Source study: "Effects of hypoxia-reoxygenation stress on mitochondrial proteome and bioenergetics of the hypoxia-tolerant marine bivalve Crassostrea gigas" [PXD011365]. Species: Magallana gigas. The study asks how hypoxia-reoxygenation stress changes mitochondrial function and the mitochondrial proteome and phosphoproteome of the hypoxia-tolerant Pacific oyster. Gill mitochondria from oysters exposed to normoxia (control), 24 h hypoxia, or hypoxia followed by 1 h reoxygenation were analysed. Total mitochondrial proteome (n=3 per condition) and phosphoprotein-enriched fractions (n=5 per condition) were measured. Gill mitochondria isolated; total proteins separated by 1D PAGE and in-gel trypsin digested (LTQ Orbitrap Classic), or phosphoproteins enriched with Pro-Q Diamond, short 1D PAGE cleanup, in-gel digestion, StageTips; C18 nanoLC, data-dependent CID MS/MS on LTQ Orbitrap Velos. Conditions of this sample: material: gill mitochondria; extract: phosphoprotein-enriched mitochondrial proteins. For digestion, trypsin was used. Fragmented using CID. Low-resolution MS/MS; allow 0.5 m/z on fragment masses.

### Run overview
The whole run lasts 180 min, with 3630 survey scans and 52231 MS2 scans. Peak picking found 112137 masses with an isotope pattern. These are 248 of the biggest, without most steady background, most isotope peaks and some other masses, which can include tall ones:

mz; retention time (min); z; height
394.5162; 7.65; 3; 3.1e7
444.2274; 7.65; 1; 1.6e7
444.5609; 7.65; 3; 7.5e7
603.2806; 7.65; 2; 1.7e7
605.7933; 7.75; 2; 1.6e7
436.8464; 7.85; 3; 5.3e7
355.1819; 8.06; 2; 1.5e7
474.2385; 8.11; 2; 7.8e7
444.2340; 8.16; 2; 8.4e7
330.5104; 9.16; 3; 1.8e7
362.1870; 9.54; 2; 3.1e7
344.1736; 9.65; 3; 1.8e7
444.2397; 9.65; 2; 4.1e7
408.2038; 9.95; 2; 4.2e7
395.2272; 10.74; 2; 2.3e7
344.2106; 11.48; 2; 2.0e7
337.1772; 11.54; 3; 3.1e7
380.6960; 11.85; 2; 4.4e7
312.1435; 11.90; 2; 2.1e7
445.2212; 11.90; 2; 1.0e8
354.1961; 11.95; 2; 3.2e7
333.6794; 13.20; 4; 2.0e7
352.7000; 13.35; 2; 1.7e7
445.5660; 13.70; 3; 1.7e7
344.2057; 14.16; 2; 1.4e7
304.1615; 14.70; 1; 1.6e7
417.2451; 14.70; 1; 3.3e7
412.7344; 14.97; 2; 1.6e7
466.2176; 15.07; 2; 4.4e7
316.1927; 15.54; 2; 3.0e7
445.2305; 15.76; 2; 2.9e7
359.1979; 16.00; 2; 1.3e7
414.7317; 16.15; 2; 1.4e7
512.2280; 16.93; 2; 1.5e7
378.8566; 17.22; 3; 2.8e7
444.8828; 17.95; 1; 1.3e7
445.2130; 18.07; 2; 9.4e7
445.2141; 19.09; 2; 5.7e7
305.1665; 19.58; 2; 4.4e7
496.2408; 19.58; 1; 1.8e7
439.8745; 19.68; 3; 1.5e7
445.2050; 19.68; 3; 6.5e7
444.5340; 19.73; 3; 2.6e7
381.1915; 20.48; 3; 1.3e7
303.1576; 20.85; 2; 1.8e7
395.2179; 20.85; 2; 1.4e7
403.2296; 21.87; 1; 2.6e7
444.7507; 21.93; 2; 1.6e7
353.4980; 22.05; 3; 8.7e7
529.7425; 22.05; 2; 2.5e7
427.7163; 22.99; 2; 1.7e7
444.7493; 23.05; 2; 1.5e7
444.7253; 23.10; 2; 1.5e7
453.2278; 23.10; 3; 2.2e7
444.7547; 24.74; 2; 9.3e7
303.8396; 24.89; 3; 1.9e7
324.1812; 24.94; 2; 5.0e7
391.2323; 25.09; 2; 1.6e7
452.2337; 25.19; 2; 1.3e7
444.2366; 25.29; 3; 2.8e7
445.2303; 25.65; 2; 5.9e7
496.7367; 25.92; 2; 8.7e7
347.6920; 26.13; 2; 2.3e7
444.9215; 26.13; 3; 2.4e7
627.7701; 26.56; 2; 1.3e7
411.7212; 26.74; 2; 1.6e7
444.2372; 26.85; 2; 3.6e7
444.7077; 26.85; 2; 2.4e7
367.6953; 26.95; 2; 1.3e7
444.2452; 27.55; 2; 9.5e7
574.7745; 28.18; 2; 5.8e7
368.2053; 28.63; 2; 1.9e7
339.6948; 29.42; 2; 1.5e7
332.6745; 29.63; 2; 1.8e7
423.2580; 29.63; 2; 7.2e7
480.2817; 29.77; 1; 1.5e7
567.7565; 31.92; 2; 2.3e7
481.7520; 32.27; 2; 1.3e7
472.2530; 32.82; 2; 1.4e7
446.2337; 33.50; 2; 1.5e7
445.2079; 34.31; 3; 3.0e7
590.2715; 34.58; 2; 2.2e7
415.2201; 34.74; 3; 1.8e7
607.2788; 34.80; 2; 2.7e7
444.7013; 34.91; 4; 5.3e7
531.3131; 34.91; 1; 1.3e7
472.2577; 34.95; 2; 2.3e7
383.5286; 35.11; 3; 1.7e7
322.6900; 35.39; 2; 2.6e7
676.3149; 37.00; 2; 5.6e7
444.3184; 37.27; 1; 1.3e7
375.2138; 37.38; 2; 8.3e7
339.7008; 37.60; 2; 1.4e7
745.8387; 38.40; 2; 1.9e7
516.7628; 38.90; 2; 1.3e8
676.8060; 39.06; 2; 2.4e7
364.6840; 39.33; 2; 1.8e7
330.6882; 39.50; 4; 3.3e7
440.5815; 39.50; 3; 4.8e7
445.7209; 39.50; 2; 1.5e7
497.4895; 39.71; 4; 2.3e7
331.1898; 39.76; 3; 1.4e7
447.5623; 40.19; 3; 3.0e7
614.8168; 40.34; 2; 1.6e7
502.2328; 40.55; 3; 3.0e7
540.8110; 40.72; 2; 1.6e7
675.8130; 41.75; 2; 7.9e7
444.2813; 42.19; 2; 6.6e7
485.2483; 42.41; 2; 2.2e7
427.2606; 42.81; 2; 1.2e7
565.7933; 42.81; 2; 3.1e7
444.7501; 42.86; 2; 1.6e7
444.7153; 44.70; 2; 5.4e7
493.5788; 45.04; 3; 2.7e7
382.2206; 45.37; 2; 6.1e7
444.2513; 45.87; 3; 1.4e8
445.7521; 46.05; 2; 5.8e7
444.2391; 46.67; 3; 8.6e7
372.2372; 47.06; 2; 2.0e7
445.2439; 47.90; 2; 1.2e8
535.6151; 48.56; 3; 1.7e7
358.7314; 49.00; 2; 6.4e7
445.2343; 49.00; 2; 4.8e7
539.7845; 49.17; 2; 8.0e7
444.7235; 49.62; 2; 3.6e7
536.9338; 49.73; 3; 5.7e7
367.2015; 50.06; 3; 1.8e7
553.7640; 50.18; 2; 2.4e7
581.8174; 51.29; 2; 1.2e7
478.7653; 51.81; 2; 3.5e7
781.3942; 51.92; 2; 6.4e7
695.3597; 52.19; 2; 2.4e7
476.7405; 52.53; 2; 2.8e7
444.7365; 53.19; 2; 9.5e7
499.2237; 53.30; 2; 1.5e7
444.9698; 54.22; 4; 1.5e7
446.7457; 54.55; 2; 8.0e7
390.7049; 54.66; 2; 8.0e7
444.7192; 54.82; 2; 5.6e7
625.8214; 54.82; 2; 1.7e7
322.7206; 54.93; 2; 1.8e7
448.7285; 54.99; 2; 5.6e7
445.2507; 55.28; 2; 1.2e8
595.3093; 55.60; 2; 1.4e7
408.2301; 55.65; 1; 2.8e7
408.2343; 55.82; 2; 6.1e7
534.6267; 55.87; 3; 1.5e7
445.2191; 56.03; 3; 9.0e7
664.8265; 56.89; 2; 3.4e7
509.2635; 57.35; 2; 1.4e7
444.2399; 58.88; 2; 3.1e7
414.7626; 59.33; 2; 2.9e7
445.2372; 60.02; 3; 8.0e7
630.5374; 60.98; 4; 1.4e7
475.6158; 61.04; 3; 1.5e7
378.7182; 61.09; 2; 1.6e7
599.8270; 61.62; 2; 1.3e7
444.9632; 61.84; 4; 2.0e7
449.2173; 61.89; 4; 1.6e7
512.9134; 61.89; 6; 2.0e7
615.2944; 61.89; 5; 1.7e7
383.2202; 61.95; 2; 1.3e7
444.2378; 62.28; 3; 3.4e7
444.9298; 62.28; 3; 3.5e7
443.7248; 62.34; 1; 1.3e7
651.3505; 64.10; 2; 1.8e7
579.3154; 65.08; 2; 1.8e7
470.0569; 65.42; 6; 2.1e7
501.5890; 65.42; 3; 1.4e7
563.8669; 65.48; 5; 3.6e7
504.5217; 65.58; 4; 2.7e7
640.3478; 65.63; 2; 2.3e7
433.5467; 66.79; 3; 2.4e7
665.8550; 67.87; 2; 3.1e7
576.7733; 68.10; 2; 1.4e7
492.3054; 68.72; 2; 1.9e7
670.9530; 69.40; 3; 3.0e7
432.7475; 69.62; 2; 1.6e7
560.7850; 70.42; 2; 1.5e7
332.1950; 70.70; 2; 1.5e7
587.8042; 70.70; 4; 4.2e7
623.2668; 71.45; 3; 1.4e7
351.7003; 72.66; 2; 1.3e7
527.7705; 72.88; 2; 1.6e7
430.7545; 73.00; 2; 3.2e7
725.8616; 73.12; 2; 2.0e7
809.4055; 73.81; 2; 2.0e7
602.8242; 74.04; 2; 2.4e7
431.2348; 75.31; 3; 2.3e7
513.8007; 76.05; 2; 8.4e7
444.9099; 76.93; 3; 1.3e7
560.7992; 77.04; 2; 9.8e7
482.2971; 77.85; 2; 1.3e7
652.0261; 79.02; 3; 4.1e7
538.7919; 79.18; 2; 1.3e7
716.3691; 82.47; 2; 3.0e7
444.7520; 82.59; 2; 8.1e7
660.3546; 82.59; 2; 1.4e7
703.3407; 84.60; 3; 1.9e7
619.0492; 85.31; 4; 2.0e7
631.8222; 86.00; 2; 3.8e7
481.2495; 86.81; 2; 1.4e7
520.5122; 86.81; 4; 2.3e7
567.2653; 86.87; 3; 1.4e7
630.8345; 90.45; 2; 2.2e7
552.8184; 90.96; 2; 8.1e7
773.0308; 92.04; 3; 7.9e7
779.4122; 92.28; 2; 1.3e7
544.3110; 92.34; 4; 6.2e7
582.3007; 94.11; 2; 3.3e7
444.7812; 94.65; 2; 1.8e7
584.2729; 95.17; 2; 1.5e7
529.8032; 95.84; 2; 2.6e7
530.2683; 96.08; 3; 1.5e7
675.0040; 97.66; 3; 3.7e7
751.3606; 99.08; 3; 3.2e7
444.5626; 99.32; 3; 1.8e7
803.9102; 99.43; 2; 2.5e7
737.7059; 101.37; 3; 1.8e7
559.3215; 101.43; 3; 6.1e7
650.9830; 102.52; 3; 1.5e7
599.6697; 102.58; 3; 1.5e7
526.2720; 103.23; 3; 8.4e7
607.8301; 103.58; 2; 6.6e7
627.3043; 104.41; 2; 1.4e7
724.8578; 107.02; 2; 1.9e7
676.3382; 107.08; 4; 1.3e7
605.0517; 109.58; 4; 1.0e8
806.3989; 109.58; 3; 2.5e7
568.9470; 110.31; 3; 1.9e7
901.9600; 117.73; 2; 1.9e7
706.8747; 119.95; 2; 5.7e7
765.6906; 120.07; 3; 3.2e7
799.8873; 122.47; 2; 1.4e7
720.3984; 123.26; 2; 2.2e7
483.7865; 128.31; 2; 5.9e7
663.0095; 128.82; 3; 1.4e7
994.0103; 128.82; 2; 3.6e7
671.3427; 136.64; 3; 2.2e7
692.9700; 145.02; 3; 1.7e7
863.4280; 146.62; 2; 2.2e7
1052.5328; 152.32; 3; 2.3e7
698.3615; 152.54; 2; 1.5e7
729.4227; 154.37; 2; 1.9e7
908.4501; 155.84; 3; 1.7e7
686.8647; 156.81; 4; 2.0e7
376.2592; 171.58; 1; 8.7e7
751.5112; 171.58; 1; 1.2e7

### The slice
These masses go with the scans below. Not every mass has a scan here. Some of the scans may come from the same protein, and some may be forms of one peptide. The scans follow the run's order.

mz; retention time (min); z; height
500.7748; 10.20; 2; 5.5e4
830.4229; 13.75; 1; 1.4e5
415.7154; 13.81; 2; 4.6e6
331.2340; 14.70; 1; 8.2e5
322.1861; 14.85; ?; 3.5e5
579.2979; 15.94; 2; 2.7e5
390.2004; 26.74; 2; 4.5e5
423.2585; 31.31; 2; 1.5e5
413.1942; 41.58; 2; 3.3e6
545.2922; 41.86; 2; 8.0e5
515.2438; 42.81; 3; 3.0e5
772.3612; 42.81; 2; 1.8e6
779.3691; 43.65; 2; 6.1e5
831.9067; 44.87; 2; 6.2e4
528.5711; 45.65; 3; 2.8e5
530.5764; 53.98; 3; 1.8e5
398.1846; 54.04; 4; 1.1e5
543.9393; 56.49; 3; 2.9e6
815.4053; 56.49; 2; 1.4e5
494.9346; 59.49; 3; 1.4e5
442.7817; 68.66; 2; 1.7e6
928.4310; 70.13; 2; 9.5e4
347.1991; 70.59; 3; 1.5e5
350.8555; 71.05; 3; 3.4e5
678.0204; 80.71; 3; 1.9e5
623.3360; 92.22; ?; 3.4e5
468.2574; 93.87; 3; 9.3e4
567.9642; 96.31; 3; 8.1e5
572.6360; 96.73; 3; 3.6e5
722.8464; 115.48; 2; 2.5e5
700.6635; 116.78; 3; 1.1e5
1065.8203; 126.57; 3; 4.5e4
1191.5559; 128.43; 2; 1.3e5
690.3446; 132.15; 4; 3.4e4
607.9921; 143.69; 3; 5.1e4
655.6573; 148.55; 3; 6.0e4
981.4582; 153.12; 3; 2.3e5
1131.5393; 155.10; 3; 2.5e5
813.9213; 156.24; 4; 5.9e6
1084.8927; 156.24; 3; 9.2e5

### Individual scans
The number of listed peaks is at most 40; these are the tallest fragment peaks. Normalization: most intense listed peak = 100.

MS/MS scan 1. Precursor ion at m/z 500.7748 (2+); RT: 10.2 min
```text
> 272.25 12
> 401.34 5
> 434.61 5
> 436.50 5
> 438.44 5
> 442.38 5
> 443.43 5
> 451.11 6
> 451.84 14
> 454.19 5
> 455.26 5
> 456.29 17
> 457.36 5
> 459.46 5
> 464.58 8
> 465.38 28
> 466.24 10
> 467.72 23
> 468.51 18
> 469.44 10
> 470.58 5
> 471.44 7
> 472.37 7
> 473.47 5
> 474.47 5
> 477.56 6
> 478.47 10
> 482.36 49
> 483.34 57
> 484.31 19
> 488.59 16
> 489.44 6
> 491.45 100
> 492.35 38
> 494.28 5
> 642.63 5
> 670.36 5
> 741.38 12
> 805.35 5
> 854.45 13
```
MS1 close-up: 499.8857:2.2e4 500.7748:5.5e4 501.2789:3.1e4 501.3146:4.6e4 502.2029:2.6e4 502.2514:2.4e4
Possible peptides:
1. RPEASEAIK | 0.90
Protein: Ephexin-1 (A0A8W8JUA0, Magallana gigas)
Peaks accounted for:
  454.19 b4
  670.36 b6
  741.38 b7
  854.45 b8
  442.38 y4-H2O
  491.45 precursor-H2O²⁺

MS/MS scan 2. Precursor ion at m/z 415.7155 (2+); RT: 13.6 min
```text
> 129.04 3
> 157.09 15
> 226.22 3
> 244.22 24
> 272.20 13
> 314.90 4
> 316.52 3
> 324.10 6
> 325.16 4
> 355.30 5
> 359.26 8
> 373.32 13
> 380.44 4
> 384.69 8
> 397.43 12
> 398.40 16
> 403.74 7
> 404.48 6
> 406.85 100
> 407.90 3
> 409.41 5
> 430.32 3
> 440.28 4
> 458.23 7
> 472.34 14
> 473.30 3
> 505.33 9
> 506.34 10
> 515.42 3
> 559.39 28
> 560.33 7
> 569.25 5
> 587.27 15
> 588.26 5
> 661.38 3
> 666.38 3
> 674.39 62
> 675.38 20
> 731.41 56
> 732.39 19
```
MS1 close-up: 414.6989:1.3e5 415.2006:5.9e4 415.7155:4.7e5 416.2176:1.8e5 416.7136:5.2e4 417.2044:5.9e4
Possible peptides:
1. VGDSVEPK | 0.99
Protein: 14-3-3 protein gamma (CGI_10012556, K1PPQ1, Magallana gigas)
Peaks accounted for:
  373.32 y3
  472.34 y4
  559.39 y5
  674.39 y6
  731.41 y7
  157.09 b2
  272.20 b3
  359.26 b4
  458.23 b5
  587.27 b6
  226.22 y2-H2O
  355.30 y3-H2O
  440.28 b5-H2O
  569.25 b6-H2O
  666.38 b7-H2O
  430.32 a5
  244.22 y2 or a3
  406.85 precursor-H2O²⁺
  473.30 y4 iso1
  560.33 y5 iso1
  588.26 b6 iso1
  675.38 y6 iso1
  732.39 y7 iso1

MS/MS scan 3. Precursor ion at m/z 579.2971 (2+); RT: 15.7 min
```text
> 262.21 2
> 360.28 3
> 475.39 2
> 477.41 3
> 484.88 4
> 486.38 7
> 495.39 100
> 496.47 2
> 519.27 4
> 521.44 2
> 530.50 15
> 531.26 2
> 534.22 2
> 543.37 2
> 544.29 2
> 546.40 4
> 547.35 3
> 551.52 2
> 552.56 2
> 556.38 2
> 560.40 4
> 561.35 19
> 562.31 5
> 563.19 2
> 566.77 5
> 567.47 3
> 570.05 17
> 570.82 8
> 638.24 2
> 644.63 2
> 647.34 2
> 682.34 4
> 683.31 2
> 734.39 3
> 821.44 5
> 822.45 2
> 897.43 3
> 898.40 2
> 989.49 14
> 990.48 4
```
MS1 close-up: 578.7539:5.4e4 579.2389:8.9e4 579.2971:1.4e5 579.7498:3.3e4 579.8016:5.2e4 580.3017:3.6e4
Possible peptides:
1. PAPASSTSVGAGR | 0.99
Protein: Transport protein Sec61 subunit beta (CGI_10003763, K1PJ22, Magallana gigas)
Peaks accounted for:
  360.28 y4
  546.40 y6
  734.39 y8
  821.44 y9
  989.49 y11
  495.39 y11²⁺
  530.50 y12²⁺
  682.34 b8-NH3
  570.05 precursor-H2O²⁺
  683.31 b8-NH3 iso1
  822.45 y9 iso1
  990.48 y11 iso1

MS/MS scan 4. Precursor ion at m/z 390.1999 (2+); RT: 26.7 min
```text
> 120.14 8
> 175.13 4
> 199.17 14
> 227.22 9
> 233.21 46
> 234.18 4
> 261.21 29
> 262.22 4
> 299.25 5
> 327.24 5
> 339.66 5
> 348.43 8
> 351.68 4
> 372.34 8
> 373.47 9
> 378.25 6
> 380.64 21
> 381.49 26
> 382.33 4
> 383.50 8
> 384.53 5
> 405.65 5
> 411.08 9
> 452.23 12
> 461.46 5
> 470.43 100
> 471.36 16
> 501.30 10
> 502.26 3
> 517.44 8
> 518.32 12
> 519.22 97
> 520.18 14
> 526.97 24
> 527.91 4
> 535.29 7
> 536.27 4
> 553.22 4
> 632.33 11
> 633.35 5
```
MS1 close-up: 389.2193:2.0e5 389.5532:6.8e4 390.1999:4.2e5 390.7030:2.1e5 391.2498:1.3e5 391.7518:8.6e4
Possible peptides:
1. YPSGLDK | 0.80
Protein: Transcriptional adapter (CGI_10015640, K1QUD9, Magallana gigas), if the peptide is right
Peaks accounted for:
  519.22 y5
  261.21 b2
  518.32 b5
  233.21 a2
  381.49 precursor-H2O²⁺
  520.18 y5 iso1

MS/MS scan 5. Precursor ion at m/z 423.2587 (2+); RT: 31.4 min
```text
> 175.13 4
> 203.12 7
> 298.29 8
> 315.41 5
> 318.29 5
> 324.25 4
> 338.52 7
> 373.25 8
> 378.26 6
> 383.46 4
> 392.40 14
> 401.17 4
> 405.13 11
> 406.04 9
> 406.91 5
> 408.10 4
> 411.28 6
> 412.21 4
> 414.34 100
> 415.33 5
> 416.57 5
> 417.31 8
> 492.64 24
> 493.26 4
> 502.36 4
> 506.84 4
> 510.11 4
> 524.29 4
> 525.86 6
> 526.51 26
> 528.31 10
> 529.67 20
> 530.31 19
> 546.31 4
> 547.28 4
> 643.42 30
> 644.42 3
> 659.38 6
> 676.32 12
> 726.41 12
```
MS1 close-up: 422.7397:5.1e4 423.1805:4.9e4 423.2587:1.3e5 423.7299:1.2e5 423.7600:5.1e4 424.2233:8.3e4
Possible peptides:
1. TTILVGNK | 0.85
Protein: GTP-binding protein RAD (CGI_10009856, K1RC12, Magallana gigas)
Peaks accounted for:
  318.29 y3
  417.31 y4
  530.31 y5
  643.42 y6
  203.12 b2
  528.31 b5
  726.41 y7-H2O
  298.29 b3-H2O
  411.28 b4-H2O
  175.13 a2
  414.34 precursor-H2O²⁺
  644.42 y6 iso1

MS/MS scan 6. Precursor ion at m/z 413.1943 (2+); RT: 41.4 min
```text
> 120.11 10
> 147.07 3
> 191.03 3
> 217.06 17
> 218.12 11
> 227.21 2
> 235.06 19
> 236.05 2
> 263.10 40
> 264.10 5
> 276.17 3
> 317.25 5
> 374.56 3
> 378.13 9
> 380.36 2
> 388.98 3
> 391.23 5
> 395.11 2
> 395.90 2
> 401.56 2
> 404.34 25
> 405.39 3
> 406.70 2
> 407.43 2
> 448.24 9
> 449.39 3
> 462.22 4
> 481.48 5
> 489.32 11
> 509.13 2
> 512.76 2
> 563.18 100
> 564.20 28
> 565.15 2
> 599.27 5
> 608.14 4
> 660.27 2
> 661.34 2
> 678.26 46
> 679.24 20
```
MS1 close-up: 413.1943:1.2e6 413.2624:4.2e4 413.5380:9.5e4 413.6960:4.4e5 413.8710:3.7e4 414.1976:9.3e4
Possible peptides:
1. FDDMVAK | 0.99
Protein: 14-3-3 protein gamma (CGI_10012556, K1PPQ1, Magallana gigas)
Peaks accounted for:
  147.07 y1
  218.12 y2
  317.25 y3
  448.24 y4
  563.18 y5
  678.26 y6
  263.10 b2
  378.13 b3
  509.13 b4
  608.14 b5
  660.27 y6-H2O
  235.06 a2
  404.34 precursor-H2O²⁺
  449.39 y4 iso1
  564.20 y5 iso1

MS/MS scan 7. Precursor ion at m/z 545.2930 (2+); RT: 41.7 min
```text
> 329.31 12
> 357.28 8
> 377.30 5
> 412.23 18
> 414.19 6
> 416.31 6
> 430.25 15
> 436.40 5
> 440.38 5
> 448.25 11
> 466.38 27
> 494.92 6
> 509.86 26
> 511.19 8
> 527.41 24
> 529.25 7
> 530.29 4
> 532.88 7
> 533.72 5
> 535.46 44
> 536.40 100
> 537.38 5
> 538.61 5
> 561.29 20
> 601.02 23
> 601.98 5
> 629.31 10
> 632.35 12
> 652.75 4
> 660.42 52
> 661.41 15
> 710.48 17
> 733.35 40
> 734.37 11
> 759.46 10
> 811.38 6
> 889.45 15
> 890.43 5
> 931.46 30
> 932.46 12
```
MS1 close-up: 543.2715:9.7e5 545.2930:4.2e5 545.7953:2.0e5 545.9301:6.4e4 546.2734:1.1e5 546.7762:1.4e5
Possible peptides:
1. ASN[Deamidated]GVVLATEK | 0.98
Protein: Proteasome subunit alpha type (CGI_10013497, K1QMD8, Magallana gigas)
Peaks accounted for:
  377.30 y3
  448.25 y4
  561.29 y5
  660.42 y6
  759.46 y7
  931.46 y9
  466.38 y9²⁺
  509.86 y10²⁺
  529.25 b6
  412.23 b5-H2O
  511.19 b6-H2O
  430.25 b5 or y4-H2O
  536.40 precursor-H2O²⁺
  661.41 y6 iso1
  932.46 y9 iso1

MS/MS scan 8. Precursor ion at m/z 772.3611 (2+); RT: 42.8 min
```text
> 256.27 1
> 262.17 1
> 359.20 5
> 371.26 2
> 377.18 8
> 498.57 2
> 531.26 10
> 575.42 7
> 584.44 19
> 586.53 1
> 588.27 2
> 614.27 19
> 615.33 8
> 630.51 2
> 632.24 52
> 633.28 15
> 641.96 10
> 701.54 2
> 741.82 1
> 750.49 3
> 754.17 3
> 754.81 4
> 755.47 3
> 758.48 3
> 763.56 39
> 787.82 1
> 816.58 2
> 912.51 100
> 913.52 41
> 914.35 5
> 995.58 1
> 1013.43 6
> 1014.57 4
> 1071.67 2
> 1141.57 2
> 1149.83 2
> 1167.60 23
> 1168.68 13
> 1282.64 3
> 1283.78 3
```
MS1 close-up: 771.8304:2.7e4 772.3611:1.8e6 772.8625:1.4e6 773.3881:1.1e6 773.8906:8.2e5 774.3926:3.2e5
Possible peptides:
1. C[Carbamidomethyl]TDPGTPGGAVQEVR | 0.99
Protein: C4b-binding protein alpha chain (CGI_10003103, K1PSV5, Magallana gigas)
Peaks accounted for:
  758.48 y7
  912.51 y9
  1167.60 y12
  584.44 y12²⁺
  1282.64 y13
  641.96 y13²⁺
  377.18 b3
  632.24 b6
  914.35 b10
  1013.43 b11
  1141.57 b12
  575.42 y12-H2O²⁺
  359.20 b3-H2O
  614.27 b6-H2O
  531.26 y4 or b5
  763.56 precursor-H2O²⁺
  615.33 b6-H2O iso1
  633.28 b6 iso1
  913.52 y9 iso1
  1014.57 b11 iso1
  1168.68 y12 iso1
  1283.78 y13 iso1

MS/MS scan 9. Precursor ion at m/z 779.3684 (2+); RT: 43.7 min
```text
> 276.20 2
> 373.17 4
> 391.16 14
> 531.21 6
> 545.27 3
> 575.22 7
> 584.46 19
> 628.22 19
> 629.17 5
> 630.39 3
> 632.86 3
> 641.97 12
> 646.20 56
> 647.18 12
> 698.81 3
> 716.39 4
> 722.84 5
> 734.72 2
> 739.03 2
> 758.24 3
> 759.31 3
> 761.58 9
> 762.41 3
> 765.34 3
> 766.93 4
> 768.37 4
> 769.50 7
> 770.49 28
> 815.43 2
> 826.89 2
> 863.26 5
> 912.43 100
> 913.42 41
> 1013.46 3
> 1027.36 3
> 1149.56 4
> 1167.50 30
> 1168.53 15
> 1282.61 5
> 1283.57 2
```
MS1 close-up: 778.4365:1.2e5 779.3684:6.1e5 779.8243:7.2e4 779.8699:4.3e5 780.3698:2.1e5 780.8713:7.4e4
Relative to scan 8, the neutral mass is about 14.01 Da heavier. Recurring here: scan 8's y7, y9, y12, y12²⁺, y13 and y13²⁺. Shifted by that mass: scan 8's b3 to 391.16, b6 to 646.20, b11 to 1027.36.
Possible peptides:
1. C[Propionamide]TDPGTPGGAVQEVR | 0.75
Protein: C4b-binding protein alpha chain (CGI_10003103, K1PSV5, Magallana gigas), if the peptide is right
Peaks accounted for:
  531.21 y4
  758.24 y7
  815.43 y8
  912.43 y9
  1013.46 y10
  1167.50 y12
  584.46 y12²⁺
  1282.61 y13
  641.97 y13²⁺
  276.20 b2
  391.16 b3
  545.27 b5
  646.20 b6
  1027.36 b11
  1149.56 y12-H2O
  575.22 y12-H2O²⁺
  632.86 y13-H2O²⁺
  373.17 b3-H2O
  628.22 b6-H2O
  770.49 precursor-H2O²⁺
  647.18 b6 iso1
  913.42 y9 iso1
  1168.53 y12 iso1
  1283.57 y13 iso1

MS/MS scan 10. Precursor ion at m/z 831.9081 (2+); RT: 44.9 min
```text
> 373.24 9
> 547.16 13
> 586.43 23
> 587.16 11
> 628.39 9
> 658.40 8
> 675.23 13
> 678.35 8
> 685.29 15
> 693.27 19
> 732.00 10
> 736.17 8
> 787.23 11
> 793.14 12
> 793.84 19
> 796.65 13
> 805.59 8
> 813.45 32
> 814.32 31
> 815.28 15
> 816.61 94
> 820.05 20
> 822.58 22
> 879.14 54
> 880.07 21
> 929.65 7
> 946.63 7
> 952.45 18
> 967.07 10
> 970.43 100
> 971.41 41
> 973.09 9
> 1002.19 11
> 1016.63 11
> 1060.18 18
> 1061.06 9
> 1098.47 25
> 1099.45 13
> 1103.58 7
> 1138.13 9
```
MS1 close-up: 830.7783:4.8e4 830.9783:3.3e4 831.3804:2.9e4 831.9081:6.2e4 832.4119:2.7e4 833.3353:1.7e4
Possible peptides:
1. SINSYQPSTGPGTPTR | 0.90
Protein: Integral membrane protein GPR137B (A0A8W8I029, Magallana gigas)
Peaks accounted for:
  373.24 y3
  628.39 y6
  685.29 y7
  970.43 y10
  1098.47 y11
  732.00 y14²⁺
  693.27 b6
  952.45 y10-H2O
  547.16 b5-H2O
  675.23 b6-H2O
  971.41 y10 iso1
  1099.45 y11 iso1

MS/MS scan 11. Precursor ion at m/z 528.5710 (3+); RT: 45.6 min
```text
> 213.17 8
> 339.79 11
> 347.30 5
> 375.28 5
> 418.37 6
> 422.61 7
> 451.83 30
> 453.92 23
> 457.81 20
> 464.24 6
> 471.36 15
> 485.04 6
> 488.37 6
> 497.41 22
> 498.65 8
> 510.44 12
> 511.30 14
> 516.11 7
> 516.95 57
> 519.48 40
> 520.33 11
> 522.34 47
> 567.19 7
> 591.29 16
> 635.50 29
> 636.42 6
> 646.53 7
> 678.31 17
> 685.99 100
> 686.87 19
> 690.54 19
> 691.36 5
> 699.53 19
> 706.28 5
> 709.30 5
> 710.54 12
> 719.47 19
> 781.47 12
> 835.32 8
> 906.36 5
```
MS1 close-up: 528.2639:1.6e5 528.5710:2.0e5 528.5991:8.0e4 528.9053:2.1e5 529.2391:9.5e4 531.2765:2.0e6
Possible peptides:
1. DADKFEEASGQMQK | 0.90
Protein: ATP-dependent DNA helicase II subunit 2 (CGI_10024074, K1Q7H0, Magallana gigas)
Peaks accounted for:
  591.29 y5
  678.31 y6
  339.79 y6²⁺
  375.28 y7²⁺
  699.53 y12²⁺
  706.28 b6
  835.32 b7
  418.37 b7²⁺
  906.36 b8
  453.92 b8²⁺
  497.41 b9²⁺
  719.47 b13²⁺
  690.54 y12-H2O²⁺
  488.37 b9-H2O²⁺
  516.95 b10-H2O²⁺
  710.54 b13-H2O²⁺

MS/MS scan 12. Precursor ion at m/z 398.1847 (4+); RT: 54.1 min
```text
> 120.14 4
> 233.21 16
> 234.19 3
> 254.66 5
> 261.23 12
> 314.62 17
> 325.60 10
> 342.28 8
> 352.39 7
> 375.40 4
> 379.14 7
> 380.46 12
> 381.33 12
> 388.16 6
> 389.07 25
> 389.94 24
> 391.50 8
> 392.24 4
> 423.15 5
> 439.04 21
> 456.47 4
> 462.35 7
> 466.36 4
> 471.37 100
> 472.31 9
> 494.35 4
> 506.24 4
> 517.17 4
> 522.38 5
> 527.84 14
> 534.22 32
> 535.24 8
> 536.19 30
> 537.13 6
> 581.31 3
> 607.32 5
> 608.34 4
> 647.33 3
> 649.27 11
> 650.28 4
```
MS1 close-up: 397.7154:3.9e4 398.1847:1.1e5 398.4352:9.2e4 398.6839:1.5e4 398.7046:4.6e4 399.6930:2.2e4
Possible peptides:
1. DC[Carbamidomethyl]FIIYQGHHGDK | 0.99
Protein: NADH-ubiquinone oxidoreductase 75 kDa subunit, mitochondrial (CGI_10021398, K1RIT6, Magallana gigas)
Peaks accounted for:
  325.60 y6²⁺
  471.37 y8²⁺
  314.62 y8³⁺
  527.84 y9²⁺
  423.15 b3
  536.19 b4
  649.27 b5
  439.04 y11³⁺ or y4-NH3
  120.14 imm F
  537.13 b4 iso1

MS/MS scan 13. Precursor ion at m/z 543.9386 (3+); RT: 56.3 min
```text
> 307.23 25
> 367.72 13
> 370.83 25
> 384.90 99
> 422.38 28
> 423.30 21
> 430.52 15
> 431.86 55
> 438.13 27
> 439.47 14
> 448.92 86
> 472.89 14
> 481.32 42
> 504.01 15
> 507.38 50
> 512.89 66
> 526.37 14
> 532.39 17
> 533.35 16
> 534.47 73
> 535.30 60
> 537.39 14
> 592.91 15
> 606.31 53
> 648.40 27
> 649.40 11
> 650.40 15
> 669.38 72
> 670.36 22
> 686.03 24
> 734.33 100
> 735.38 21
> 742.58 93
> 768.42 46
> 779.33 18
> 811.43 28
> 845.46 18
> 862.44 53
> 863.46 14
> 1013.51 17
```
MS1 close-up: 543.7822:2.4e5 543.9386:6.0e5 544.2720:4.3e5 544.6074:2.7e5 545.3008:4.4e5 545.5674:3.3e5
Possible peptides:
1. THLPGYVQQC[Carbamidomethyl]DALK | 0.99
Protein: Peroxiredoxin-5 (CGI_10027917, K1R7F8, Magallana gigas)
Peaks accounted for:
  606.31 y5
  734.33 y6
  367.72 y6²⁺
  862.44 y7
  431.86 y7²⁺
  481.32 y8²⁺
  669.38 b6
  768.42 b7
  384.90 b7²⁺
  448.92 b8²⁺
  512.89 b9²⁺
  592.91 b10²⁺
  650.40 b11²⁺
  686.03 b12²⁺
  742.58 b13²⁺
  504.01 b9-H2O²⁺
  670.36 b6 iso1
  735.38 y6 iso1
  863.46 y7 iso1

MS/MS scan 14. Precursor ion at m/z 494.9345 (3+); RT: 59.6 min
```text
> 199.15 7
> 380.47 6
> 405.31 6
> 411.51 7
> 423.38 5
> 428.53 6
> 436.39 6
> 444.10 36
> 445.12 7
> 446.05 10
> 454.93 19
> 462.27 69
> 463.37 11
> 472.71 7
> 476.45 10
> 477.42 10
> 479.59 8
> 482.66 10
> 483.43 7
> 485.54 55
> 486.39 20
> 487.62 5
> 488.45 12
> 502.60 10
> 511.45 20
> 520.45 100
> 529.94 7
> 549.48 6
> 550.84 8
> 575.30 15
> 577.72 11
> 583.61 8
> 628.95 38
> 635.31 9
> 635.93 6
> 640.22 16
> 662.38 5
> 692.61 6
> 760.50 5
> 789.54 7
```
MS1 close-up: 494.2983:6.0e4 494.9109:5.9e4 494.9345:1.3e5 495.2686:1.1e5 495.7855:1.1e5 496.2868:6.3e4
Possible peptides:
1. LTHLLQDSLGGNSK | 0.85
Protein: Kinesin-like protein (A0A8W8J8Y6, Magallana gigas)
Peaks accounted for:
  405.31 y4
  462.27 y5
  575.30 y6
  662.38 y7
  635.31 y12²⁺
  411.51 b7²⁺
  454.93 b8²⁺
  511.45 b9²⁺
  463.37 y5 iso1

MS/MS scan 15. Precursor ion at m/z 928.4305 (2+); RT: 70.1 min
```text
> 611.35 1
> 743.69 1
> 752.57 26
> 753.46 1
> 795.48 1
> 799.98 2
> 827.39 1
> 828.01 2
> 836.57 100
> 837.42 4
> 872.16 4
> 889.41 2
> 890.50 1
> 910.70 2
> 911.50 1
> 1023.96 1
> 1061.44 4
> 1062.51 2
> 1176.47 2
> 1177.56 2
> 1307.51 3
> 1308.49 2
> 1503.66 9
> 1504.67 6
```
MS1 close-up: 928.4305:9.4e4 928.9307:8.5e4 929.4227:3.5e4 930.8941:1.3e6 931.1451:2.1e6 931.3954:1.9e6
Possible peptides:
1. LAPAPVMDGDQNSSYYK | 0.90
Protein: GTP-binding protein RAD (CGI_10009856, K1RC12, Magallana gigas)
Peaks accounted for:
  889.41 y7
  1061.44 y9
  1176.47 y10
  1307.51 y11
  1503.66 y13
  752.57 y13²⁺
  836.57 y15²⁺
  872.16 y16²⁺
  795.48 b8
  890.50 y7 iso1
  1062.51 y9 iso1
  1177.56 y10 iso1
  1308.49 y11 iso1
  1504.67 y13 iso1

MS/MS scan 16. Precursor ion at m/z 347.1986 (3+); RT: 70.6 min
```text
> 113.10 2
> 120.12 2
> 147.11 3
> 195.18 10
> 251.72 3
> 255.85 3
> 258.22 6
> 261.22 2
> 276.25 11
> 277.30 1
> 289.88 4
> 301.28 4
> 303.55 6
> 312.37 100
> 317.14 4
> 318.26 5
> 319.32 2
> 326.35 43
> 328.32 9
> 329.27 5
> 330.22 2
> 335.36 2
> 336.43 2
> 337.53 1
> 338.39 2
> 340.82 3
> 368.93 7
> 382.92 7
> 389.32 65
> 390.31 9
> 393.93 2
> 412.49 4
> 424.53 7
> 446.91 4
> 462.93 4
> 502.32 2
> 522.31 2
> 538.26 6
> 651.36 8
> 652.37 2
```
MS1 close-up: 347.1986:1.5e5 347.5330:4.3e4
Possible peptides:
1. FKDFLIEK | 0.98
Protein: a variant or close relative of ATP-dependent DNA helicase II subunit 2 (CGI_10024074, K1Q7H0, Magallana gigas)
Peaks accounted for:
  147.11 y1
  389.32 y3
  195.18 y3²⁺
  502.32 y4
  251.72 y4²⁺
  446.91 y7²⁺
  538.26 b4
  651.36 b5
  326.35 b5²⁺
  276.25 b2 or y2
  390.31 y3 iso1
  652.37 b5 iso1

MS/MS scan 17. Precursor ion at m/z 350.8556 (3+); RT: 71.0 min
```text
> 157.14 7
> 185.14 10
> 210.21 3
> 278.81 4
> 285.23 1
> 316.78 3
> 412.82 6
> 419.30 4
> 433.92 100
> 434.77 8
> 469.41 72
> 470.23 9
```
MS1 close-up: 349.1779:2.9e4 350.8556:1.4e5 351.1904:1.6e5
Possible peptides:
1. IAYFHPFR | 0.99
Protein: Phosphatidic acid phosphatase type 2/haloperoxidase domain-containing protein (A0A8W8IAB5, Magallana gigas)
Peaks accounted for:
  419.30 y3
  210.21 y3²⁺
  278.81 y4²⁺
  433.92 y6²⁺
  469.41 y7²⁺
  185.14 b2
  316.78 b5²⁺

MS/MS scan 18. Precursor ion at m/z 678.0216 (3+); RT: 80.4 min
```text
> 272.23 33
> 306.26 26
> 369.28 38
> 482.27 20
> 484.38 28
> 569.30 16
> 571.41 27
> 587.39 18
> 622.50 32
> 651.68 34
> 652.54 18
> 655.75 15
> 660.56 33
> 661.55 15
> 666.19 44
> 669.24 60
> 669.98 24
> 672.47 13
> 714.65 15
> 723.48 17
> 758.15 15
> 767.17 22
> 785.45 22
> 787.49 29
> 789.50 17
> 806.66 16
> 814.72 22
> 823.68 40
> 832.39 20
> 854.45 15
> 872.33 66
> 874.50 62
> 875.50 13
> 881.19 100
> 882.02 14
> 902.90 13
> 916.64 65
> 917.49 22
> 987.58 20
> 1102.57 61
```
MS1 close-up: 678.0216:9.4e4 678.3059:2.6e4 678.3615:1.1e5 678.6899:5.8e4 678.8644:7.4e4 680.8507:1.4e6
Possible peptides:
1. NTRPLYLDAQATTSLDPR | 0.90
Protein: cysteine desulfurase (CGI_10010415, K1QKG9, Magallana gigas)
Peaks accounted for:
  272.23 y2
  587.39 y5
  789.50 y7
  622.50 b11²⁺
  723.48 b13²⁺
  767.17 b14²⁺
  823.68 b15²⁺
  881.19 b16²⁺
  482.27 y4-H2O
  569.30 y5-H2O
  714.65 b13-H2O²⁺
  758.15 b14-H2O²⁺

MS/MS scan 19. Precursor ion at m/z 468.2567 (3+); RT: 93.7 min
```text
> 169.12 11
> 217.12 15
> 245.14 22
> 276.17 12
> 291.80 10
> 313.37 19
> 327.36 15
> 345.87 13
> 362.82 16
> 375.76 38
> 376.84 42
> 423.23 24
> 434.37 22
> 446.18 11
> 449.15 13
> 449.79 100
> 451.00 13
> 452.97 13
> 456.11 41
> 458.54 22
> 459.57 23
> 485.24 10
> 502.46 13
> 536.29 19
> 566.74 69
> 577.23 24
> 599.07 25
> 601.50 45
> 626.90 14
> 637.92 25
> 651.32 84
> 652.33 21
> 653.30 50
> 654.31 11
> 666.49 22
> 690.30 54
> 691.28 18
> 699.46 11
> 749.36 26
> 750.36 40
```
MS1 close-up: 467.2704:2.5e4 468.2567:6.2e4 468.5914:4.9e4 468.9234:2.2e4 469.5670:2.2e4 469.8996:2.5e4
Possible peptides:
1. AGDKLPAVDLFEK | 0.99
Protein: Peroxiredoxin-5 (CGI_10027917, K1R7F8, Magallana gigas)
Peaks accounted for:
  276.17 y2
  423.23 y3
  536.29 y4
  651.32 y5
  750.36 y6
  375.76 y6²⁺
  637.92 y11²⁺
  666.49 y12²⁺
  485.24 b5
  291.80 b6²⁺
  653.30 b7
  327.36 b7²⁺
  376.84 b8²⁺
  434.37 b9²⁺
  652.33 y5 iso1
  654.31 b7 iso1

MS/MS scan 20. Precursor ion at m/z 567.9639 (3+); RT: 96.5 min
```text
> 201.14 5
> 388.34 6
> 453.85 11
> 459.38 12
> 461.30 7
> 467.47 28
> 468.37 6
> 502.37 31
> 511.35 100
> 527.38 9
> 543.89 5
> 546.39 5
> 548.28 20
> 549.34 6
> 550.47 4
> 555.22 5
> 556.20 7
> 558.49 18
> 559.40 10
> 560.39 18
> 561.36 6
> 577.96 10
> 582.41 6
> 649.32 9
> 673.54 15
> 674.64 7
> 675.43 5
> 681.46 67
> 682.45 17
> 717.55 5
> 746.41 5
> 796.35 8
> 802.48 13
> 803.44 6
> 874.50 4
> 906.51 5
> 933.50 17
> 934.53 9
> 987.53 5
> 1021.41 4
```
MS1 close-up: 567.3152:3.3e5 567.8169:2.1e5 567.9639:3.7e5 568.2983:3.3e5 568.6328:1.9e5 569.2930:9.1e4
Possible peptides:
1. HIIFAVPGAFTPGC[Carbamidomethyl]SK | 0.90
Protein: Peroxiredoxin-5 (CGI_10027917, K1R7F8, Magallana gigas)
Peaks accounted for:
  548.28 y5
  649.32 y6
  796.35 y7
  1021.41 y10
  582.41 b5
  681.46 b6
  906.51 b9
  527.38 b10²⁺
  577.96 b11²⁺
  502.37 y10-H2O²⁺
  717.55 y14-H2O²⁺
  453.85 b9²⁺ or y9-H2O²⁺
  511.35 b4 or y10²⁺
  549.34 y5 iso1
  682.45 b6 iso1

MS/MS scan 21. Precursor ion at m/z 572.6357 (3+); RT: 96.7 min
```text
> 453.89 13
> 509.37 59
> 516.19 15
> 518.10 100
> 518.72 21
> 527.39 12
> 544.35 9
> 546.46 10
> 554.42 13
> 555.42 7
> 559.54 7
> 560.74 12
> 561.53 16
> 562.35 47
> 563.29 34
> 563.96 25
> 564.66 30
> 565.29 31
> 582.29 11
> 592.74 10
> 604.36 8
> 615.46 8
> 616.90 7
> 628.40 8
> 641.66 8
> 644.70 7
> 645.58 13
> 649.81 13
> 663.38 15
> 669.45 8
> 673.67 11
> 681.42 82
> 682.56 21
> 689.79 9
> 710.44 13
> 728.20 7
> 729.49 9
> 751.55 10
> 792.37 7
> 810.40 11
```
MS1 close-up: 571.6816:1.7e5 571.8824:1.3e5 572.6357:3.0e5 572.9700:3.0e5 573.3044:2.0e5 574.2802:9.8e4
Possible peptides:
1. HIIFAVPGAFTPGC[Propionamide]SK | 0.35
Protein: Peroxiredoxin-5 (CGI_10027917, K1R7F8, Magallana gigas), if the peptide is right
Peaks accounted for:
  562.35 y5
  663.38 y6
  810.40 y7
  518.10 y10²⁺
  582.29 b5
  681.42 b6
  453.89 b9²⁺
  527.39 b10²⁺
  792.37 y7-H2O
  682.56 b6 iso1

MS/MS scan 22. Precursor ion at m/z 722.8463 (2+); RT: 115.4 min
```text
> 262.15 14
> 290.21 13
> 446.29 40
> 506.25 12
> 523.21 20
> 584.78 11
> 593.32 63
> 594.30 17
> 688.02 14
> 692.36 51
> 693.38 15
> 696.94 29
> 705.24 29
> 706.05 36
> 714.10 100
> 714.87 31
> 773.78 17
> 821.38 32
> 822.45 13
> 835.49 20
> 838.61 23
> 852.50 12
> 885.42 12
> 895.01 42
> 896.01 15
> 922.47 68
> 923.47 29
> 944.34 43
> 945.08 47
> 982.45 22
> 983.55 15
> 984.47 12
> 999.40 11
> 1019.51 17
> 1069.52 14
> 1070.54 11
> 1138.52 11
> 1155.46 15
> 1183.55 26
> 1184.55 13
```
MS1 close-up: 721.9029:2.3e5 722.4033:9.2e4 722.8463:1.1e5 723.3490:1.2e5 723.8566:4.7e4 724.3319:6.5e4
Possible peptides:
1. FNNFTEVFGVDR | 0.99
Protein: Palmitoyltransferase (A0A8W8L0X6, Magallana gigas)
Peaks accounted for:
  290.21 y2
  446.29 y4
  593.32 y5
  692.36 y6
  821.38 y7
  922.47 y8
  1069.52 y9
  1183.55 y10
  262.15 b2
  523.21 b4
  852.50 b7
  999.40 b8
  1155.46 b10
  506.25 b4-NH3
  982.45 b8-NH3
  1138.52 b10-NH3
  714.10 precursor-H2O²⁺
  594.30 y5 iso1
  693.38 y6 iso1
  822.45 y7 iso1
  923.47 y8 iso1
  983.55 b8-NH3 iso1
  1070.54 y9 iso1
  1184.55 y10 iso1

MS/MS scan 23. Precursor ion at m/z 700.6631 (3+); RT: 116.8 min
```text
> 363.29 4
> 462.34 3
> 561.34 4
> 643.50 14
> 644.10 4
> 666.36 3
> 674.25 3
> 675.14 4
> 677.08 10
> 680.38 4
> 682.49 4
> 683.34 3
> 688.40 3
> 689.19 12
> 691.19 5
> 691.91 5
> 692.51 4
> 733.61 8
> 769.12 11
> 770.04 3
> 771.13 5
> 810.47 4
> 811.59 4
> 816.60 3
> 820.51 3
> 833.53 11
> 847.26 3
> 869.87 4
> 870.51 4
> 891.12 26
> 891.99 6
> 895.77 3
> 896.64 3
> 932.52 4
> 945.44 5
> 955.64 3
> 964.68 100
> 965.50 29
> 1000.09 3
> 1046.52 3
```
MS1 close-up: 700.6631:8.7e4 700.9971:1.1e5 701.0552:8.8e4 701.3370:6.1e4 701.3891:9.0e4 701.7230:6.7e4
Possible peptides:
1. TAFDEAIAQLDAGKEDDYK | 0.90
Protein: 14-3-3 protein gamma (CGI_10012556, K1PPQ1, Magallana gigas)
Peaks accounted for:
  677.08 y12²⁺
  733.61 y13²⁺
  769.12 y14²⁺
  833.53 y15²⁺
  891.12 y16²⁺
  964.68 y17²⁺
  1000.09 y18²⁺
  643.50 b13-H2O²⁺ or y17³⁺

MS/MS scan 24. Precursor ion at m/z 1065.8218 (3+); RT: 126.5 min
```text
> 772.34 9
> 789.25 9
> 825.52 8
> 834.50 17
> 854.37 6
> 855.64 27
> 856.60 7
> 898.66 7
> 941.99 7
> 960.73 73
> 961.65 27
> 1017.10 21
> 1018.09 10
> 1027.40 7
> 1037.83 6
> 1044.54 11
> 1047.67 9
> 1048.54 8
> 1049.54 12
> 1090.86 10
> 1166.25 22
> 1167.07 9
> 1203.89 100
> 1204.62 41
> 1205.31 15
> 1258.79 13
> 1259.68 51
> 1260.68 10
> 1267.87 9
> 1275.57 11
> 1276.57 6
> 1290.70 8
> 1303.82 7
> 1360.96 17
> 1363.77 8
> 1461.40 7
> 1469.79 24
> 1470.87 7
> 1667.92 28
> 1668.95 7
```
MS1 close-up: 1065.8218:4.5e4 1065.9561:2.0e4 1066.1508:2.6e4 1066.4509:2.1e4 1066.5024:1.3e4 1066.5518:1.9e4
Possible peptides: unknown

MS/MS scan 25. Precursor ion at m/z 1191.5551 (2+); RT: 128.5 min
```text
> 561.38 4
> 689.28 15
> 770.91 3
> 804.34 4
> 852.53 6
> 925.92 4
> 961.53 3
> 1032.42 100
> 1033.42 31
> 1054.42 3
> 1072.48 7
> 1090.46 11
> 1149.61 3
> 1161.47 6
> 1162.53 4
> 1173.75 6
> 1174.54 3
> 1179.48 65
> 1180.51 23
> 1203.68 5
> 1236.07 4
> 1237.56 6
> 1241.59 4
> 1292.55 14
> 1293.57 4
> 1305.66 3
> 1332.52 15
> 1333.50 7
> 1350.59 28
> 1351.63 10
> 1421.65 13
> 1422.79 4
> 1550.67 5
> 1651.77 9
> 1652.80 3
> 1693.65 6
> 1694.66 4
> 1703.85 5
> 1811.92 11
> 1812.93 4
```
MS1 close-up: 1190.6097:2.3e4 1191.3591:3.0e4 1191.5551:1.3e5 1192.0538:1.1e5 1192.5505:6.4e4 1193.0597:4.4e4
Possible peptides:
1. LGSEALC[Carbamidomethyl]TEEIFPMDGAGTDLR | 0.90
Protein: NADH-ubiquinone oxidoreductase 75 kDa subunit, mitochondrial (CGI_10021398, K1RIT6, Magallana gigas)
Peaks accounted for:
  561.38 y5
  689.28 y7
  1032.42 y10
  1179.48 y11
  1292.55 y12
  1421.65 y13
  1651.77 y15
  1811.92 y16
  961.53 b9
  1090.46 b10
  1203.68 b11
  1350.59 b12
  1693.65 b15
  1161.47 y11-H2O
  1072.48 b10-H2O
  1332.52 b12-H2O
  1033.42 y10 iso1
  1180.51 y11 iso1
  1293.57 y12 iso1
  1333.50 b12-H2O iso1
  1351.63 b12 iso1
  1422.79 y13 iso1
  1652.80 y15 iso1
  1694.66 b15 iso1
  1812.93 y16 iso1

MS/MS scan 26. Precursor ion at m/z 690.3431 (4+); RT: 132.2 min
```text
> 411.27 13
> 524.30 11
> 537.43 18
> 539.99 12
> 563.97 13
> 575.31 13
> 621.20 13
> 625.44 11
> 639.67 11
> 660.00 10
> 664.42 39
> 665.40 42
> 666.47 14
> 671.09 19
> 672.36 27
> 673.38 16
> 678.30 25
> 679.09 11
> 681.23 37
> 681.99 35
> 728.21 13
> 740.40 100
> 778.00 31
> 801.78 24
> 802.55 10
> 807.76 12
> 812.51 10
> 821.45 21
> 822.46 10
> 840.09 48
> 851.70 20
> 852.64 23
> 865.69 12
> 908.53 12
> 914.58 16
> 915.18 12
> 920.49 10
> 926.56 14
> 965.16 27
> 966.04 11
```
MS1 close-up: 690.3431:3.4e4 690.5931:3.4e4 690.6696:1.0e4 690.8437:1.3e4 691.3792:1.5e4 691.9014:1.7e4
Possible peptides:
1. QLDAIWDKGEFDVDSLNFPGQVHK | 0.99
Protein: Uncharacterized protein (CGI_10021671, K1Q9W9, Magallana gigas)
Peaks accounted for:
  665.40 y6
  812.51 y7
  926.56 y8
  563.97 y10²⁺
  671.09 y12²⁺
  740.40 y19³⁺
  778.00 y20³⁺
  840.09 y22³⁺
  411.27 b4-NH3
  524.30 b5-NH3
  801.78 y14²⁺ or y21³⁺
  666.47 y6 iso1

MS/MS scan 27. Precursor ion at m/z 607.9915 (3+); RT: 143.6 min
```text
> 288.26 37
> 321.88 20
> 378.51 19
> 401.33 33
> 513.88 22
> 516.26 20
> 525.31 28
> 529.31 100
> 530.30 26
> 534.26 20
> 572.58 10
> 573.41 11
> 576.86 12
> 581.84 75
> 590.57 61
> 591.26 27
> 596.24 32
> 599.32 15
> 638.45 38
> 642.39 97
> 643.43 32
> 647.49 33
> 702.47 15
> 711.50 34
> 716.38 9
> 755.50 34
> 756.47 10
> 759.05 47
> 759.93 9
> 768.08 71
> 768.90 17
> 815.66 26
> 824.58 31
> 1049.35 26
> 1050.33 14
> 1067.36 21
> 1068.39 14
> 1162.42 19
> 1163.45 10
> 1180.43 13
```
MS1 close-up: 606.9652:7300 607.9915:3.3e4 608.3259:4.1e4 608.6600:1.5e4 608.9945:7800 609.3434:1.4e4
Possible peptides:
1. EDDYKDSTLILQLLR | 0.90
Protein: 14-3-3 protein gamma (CGI_10012556, K1PPQ1, Magallana gigas)
Peaks accounted for:
  288.26 y2
  401.33 y3
  529.31 y4
  642.39 y5
  321.88 y5²⁺
  755.50 y6
  378.51 y6²⁺
  1067.36 b9
  534.26 b9²⁺
  1180.43 b10
  590.57 b10²⁺
  647.49 b11²⁺
  711.50 b12²⁺
  768.08 b13²⁺
  824.58 b14²⁺
  525.31 b9-H2O²⁺
  581.84 b10-H2O²⁺
  638.45 b11-H2O²⁺
  702.47 b12-H2O²⁺
  759.05 b13-H2O²⁺
  530.30 y4 iso1
  643.43 y5 iso1
  756.47 y6 iso1
  1068.39 b9 iso1

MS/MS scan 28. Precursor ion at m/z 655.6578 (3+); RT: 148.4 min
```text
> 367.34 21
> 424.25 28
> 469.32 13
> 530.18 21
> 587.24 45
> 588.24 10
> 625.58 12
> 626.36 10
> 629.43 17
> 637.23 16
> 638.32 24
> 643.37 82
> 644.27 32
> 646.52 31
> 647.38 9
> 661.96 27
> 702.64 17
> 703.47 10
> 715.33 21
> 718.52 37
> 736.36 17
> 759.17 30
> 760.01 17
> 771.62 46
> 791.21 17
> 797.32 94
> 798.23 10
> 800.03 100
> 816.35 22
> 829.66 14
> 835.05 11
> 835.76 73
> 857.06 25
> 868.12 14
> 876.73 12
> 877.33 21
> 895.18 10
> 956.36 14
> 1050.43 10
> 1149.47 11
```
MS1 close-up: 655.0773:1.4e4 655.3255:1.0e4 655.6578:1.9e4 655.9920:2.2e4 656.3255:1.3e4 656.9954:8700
Possible peptides:
1. VLDAMLPYFVTQYGNPH | 0.99
Protein: cysteine desulfurase (CGI_10010415, K1QKG9, Magallana gigas)
Peaks accounted for:
  424.25 y4
  587.24 y5
  715.33 y6
  816.35 y7
  661.96 y11²⁺
  718.52 y12²⁺
  877.33 y15²⁺
  530.18 b5
  643.37 b6
  1050.43 b9
  1149.47 b10
  771.62 b13²⁺
  800.03 b14²⁺
  857.06 b15²⁺
  588.24 y5 iso1
  644.27 b6 iso1

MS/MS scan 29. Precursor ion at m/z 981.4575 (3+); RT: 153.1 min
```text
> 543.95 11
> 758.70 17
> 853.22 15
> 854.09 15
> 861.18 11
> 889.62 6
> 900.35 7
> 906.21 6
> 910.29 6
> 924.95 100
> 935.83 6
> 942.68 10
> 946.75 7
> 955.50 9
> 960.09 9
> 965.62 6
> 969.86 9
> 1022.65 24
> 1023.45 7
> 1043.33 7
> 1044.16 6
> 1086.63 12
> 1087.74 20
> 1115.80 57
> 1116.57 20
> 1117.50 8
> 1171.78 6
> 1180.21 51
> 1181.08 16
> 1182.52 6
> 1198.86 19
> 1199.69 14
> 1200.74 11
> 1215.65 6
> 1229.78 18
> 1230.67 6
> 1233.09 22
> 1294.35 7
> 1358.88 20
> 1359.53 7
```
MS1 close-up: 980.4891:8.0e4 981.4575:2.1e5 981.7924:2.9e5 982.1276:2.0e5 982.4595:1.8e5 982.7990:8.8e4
Possible peptides:
1. ILEEVEGEC[Carbamidomethyl]YSFSEALPALSHFQMR | 0.90
Protein: ATP-dependent DNA helicase II subunit 2 (CGI_10024074, K1Q7H0, Magallana gigas)
Peaks accounted for:
  1086.63 y9
  543.95 y9²⁺
  861.18 y15²⁺
  942.68 y16²⁺
  1022.65 y17²⁺
  1115.80 y19²⁺
  1180.21 y20²⁺
  1229.78 y21²⁺
  1294.35 y22²⁺
  1358.88 y23²⁺
  906.21 y23³⁺
  1182.52 y10-NH3

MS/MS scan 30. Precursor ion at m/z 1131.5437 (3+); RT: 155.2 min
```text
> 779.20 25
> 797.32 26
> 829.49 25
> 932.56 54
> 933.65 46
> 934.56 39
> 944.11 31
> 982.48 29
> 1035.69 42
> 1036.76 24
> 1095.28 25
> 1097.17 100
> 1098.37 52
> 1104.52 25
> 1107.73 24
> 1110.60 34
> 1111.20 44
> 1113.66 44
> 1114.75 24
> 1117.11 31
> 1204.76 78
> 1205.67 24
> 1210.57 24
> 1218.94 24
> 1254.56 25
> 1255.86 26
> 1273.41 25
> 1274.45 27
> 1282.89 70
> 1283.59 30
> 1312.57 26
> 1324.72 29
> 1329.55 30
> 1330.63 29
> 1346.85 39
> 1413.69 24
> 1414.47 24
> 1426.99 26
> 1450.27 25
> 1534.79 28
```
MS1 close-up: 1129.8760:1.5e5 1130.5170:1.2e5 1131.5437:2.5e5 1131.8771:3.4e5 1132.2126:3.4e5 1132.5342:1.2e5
Possible peptides:
1. AIIDLESSPNTDNNAMQALALLDNATEEFGSK | 0.60
Protein: Uncharacterized protein (A0A8W8NUY3, Magallana gigas), if the peptide is right
Peaks accounted for:
  797.32 y7
  982.48 y9
  1097.17 y10
  1210.57 y11
  1282.89 y24²⁺
  829.49 b8
  1035.69 b20²⁺
  1413.69 b27²⁺
  1098.37 y10 iso1

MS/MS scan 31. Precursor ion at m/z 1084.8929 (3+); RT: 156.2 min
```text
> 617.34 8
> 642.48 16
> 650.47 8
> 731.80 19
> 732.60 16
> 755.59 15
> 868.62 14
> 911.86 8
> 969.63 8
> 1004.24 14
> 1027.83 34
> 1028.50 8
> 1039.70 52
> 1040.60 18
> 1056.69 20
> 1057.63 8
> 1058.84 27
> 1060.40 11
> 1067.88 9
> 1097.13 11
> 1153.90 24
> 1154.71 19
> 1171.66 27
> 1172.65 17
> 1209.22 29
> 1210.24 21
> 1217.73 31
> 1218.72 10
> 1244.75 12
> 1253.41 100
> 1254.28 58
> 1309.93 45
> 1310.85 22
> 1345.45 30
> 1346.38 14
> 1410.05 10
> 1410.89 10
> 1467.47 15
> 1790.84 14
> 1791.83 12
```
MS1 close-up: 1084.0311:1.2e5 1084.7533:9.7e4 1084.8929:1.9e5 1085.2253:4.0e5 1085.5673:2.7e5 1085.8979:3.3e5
Against scan 23, the neutral mass is about 1152.69 Da heavier. Moved by the same mass, divided by the ion's charge: scan 23's y12²⁺ to 1253.41 (y22²⁺ here), y13²⁺ to 1309.93 (y23²⁺ here), y14²⁺ to 1345.45 (y24²⁺ here), y15²⁺ to 1410.05 (y25²⁺ here), y16²⁺ to 1467.47 (y26²⁺ here).
Possible peptides:
1. TAFDEAIAQLDAGKEDDYKDSTLILQLLR | 0.99
Protein: 14-3-3 protein gamma (CGI_10012556, K1PPQ1, Magallana gigas)
Peaks accounted for:
  642.48 y5
  755.59 y6
  868.62 y7
  969.63 y8
  1056.69 y9
  1171.66 y10
  650.47 y11²⁺
  911.86 y15²⁺
  1004.24 y17²⁺
  1039.70 y18²⁺
  1097.13 y19²⁺
  1153.90 y20²⁺
  1217.73 y21²⁺
  1253.41 y22²⁺
  1309.93 y23²⁺
  1345.45 y24²⁺
  1410.05 y25²⁺
  1467.47 y26²⁺
  1027.83 y27³⁺
  1790.84 b17
  617.34 b6-H2O
  731.80 y19³⁺ or y12²⁺
  1057.63 y9 iso1
  1172.65 y10 iso1
  1791.83 b17 iso1

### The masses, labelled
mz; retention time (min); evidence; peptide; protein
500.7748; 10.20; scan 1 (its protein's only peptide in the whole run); RPEASEAIK; Ephexin-1 (A0A8W8JUA0) (rests on one peptide)
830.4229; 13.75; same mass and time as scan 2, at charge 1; VGDSVEPK; 14-3-3 protein gamma (K1PPQ1)
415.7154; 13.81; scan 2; VGDSVEPK; 14-3-3 protein gamma (K1PPQ1)
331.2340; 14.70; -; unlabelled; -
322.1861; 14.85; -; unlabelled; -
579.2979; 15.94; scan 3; PAPASSTSVGAGR; Transport protein Sec61 subunit beta (K1PJ22)
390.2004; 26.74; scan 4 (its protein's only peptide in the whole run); YPSGLDK (uncertain); Transcriptional adapter (K1QUD9), if the peptide is right (rests on one peptide)
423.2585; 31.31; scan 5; TTILVGNK; GTP-binding protein RAD (K1RC12)
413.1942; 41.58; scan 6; FDDMVAK; 14-3-3 protein gamma (K1PPQ1)
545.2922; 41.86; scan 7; ASN[Deamidated]GVVLATEK; Proteasome subunit alpha type (K1QMD8)
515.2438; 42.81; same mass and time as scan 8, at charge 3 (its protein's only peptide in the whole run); C[Carbamidomethyl]TDPGTPGGAVQEVR; C4b-binding protein alpha chain (K1PSV5) (rests on one peptide)
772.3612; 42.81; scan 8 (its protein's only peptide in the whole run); C[Carbamidomethyl]TDPGTPGGAVQEVR; C4b-binding protein alpha chain (K1PSV5) (rests on one peptide)
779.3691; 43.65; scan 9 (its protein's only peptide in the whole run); C[Propionamide]TDPGTPGGAVQEVR (uncertain); C4b-binding protein alpha chain (K1PSV5), if the peptide is right (rests on one peptide)
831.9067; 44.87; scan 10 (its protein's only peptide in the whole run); SINSYQPSTGPGTPTR; Integral membrane protein GPR137B (A0A8W8I029) (rests on one peptide)
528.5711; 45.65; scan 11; DADKFEEASGQMQK; ATP-dependent DNA helicase II subunit 2 (K1Q7H0)
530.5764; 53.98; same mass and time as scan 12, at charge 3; DC[Carbamidomethyl]FIIYQGHHGDK; NADH-ubiquinone oxidoreductase 75 kDa subunit, mitochondrial (K1RIT6)
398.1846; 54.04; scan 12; DC[Carbamidomethyl]FIIYQGHHGDK; NADH-ubiquinone oxidoreductase 75 kDa subunit, mitochondrial (K1RIT6)
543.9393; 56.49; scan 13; THLPGYVQQC[Carbamidomethyl]DALK; Peroxiredoxin-5 (K1R7F8)
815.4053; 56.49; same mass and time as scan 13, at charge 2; THLPGYVQQC[Carbamidomethyl]DALK; Peroxiredoxin-5 (K1R7F8)
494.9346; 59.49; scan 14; LTHLLQDSLGGNSK; Kinesin-like protein (A0A8W8J8Y6)
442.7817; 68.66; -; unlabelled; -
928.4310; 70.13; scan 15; LAPAPVMDGDQNSSYYK; GTP-binding protein RAD (K1RC12)
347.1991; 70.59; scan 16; FKDFLIEK; a variant or close relative of ATP-dependent DNA helicase II subunit 2 (K1Q7H0)
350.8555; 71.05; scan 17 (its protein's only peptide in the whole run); IAYFHPFR; Phosphatidic acid phosphatase type 2/haloperoxidase domain-containing protein (A0A8W8IAB5) (rests on one peptide)
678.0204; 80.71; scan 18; NTRPLYLDAQATTSLDPR; cysteine desulfurase (K1QKG9)
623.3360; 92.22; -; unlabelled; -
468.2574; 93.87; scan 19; AGDKLPAVDLFEK; Peroxiredoxin-5 (K1R7F8)
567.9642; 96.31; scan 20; HIIFAVPGAFTPGC[Carbamidomethyl]SK; Peroxiredoxin-5 (K1R7F8)
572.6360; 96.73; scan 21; HIIFAVPGAFTPGC[Propionamide]SK (only a guess); Peroxiredoxin-5 (K1R7F8), if the peptide is right
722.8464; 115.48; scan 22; FNNFTEVFGVDR; Palmitoyltransferase (A0A8W8L0X6)
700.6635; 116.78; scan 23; TAFDEAIAQLDAGKEDDYK; 14-3-3 protein gamma (K1PPQ1)
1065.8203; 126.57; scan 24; unlabelled; -
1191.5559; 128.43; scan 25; LGSEALC[Carbamidomethyl]TEEIFPMDGAGTDLR; NADH-ubiquinone oxidoreductase 75 kDa subunit, mitochondrial (K1RIT6)
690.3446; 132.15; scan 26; QLDAIWDKGEFDVDSLNFPGQVHK; Uncharacterized protein (K1Q9W9)
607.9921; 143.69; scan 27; EDDYKDSTLILQLLR; 14-3-3 protein gamma (K1PPQ1)
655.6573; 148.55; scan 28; VLDAMLPYFVTQYGNPH; cysteine desulfurase (K1QKG9)
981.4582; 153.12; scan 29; ILEEVEGEC[Carbamidomethyl]YSFSEALPALSHFQMR; ATP-dependent DNA helicase II subunit 2 (K1Q7H0)
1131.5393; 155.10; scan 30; AIIDLESSPNTDNNAMQALALLDNATEEFGSK (uncertain); Uncharacterized protein (A0A8W8NUY3), if the peptide is right
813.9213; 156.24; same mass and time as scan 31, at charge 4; TAFDEAIAQLDAGKEDDYKDSTLILQLLR; 14-3-3 protein gamma (K1PPQ1)
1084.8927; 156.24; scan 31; TAFDEAIAQLDAGKEDDYKDSTLILQLLR; 14-3-3 protein gamma (K1PPQ1)

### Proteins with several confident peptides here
- Scans 2, 6, 23, 27 and 31: 5 peptides of 14-3-3 protein gamma (CGI_10012556, K1PPQ1, Magallana gigas). These scans cover residues 20-26, 113-120 and 200-228 of its 251 residues.
- Scans 5 and 15: 2 peptides of GTP-binding protein RAD (CGI_10009856, K1RC12, Magallana gigas). These scans cover residues 184-200 and 302-309 of its 408 residues.
- Scans 11, 16 and 29: 3 peptides of ATP-dependent DNA helicase II subunit 2 (CGI_10024074, K1Q7H0, Magallana gigas) or of its close relatives.
- Scans 12 and 25: 2 peptides of NADH-ubiquinone oxidoreductase 75 kDa subunit, mitochondrial (CGI_10021398, K1RIT6, Magallana gigas). These scans cover residues 367-388 and 569-581 of its 729 residues.
- Scans 13, 19 and 20: 3 peptides of Peroxiredoxin-5 (CGI_10027917, K1R7F8, Magallana gigas). These scans cover residues 5-17 and 34-63 of its 157 residues. Scan 21 may belong here too.
- Scans 18 and 28: 2 peptides of cysteine desulfurase (CGI_10010415, K1QKG9, Magallana gigas). These scans cover residues 65-99 of its 467 residues.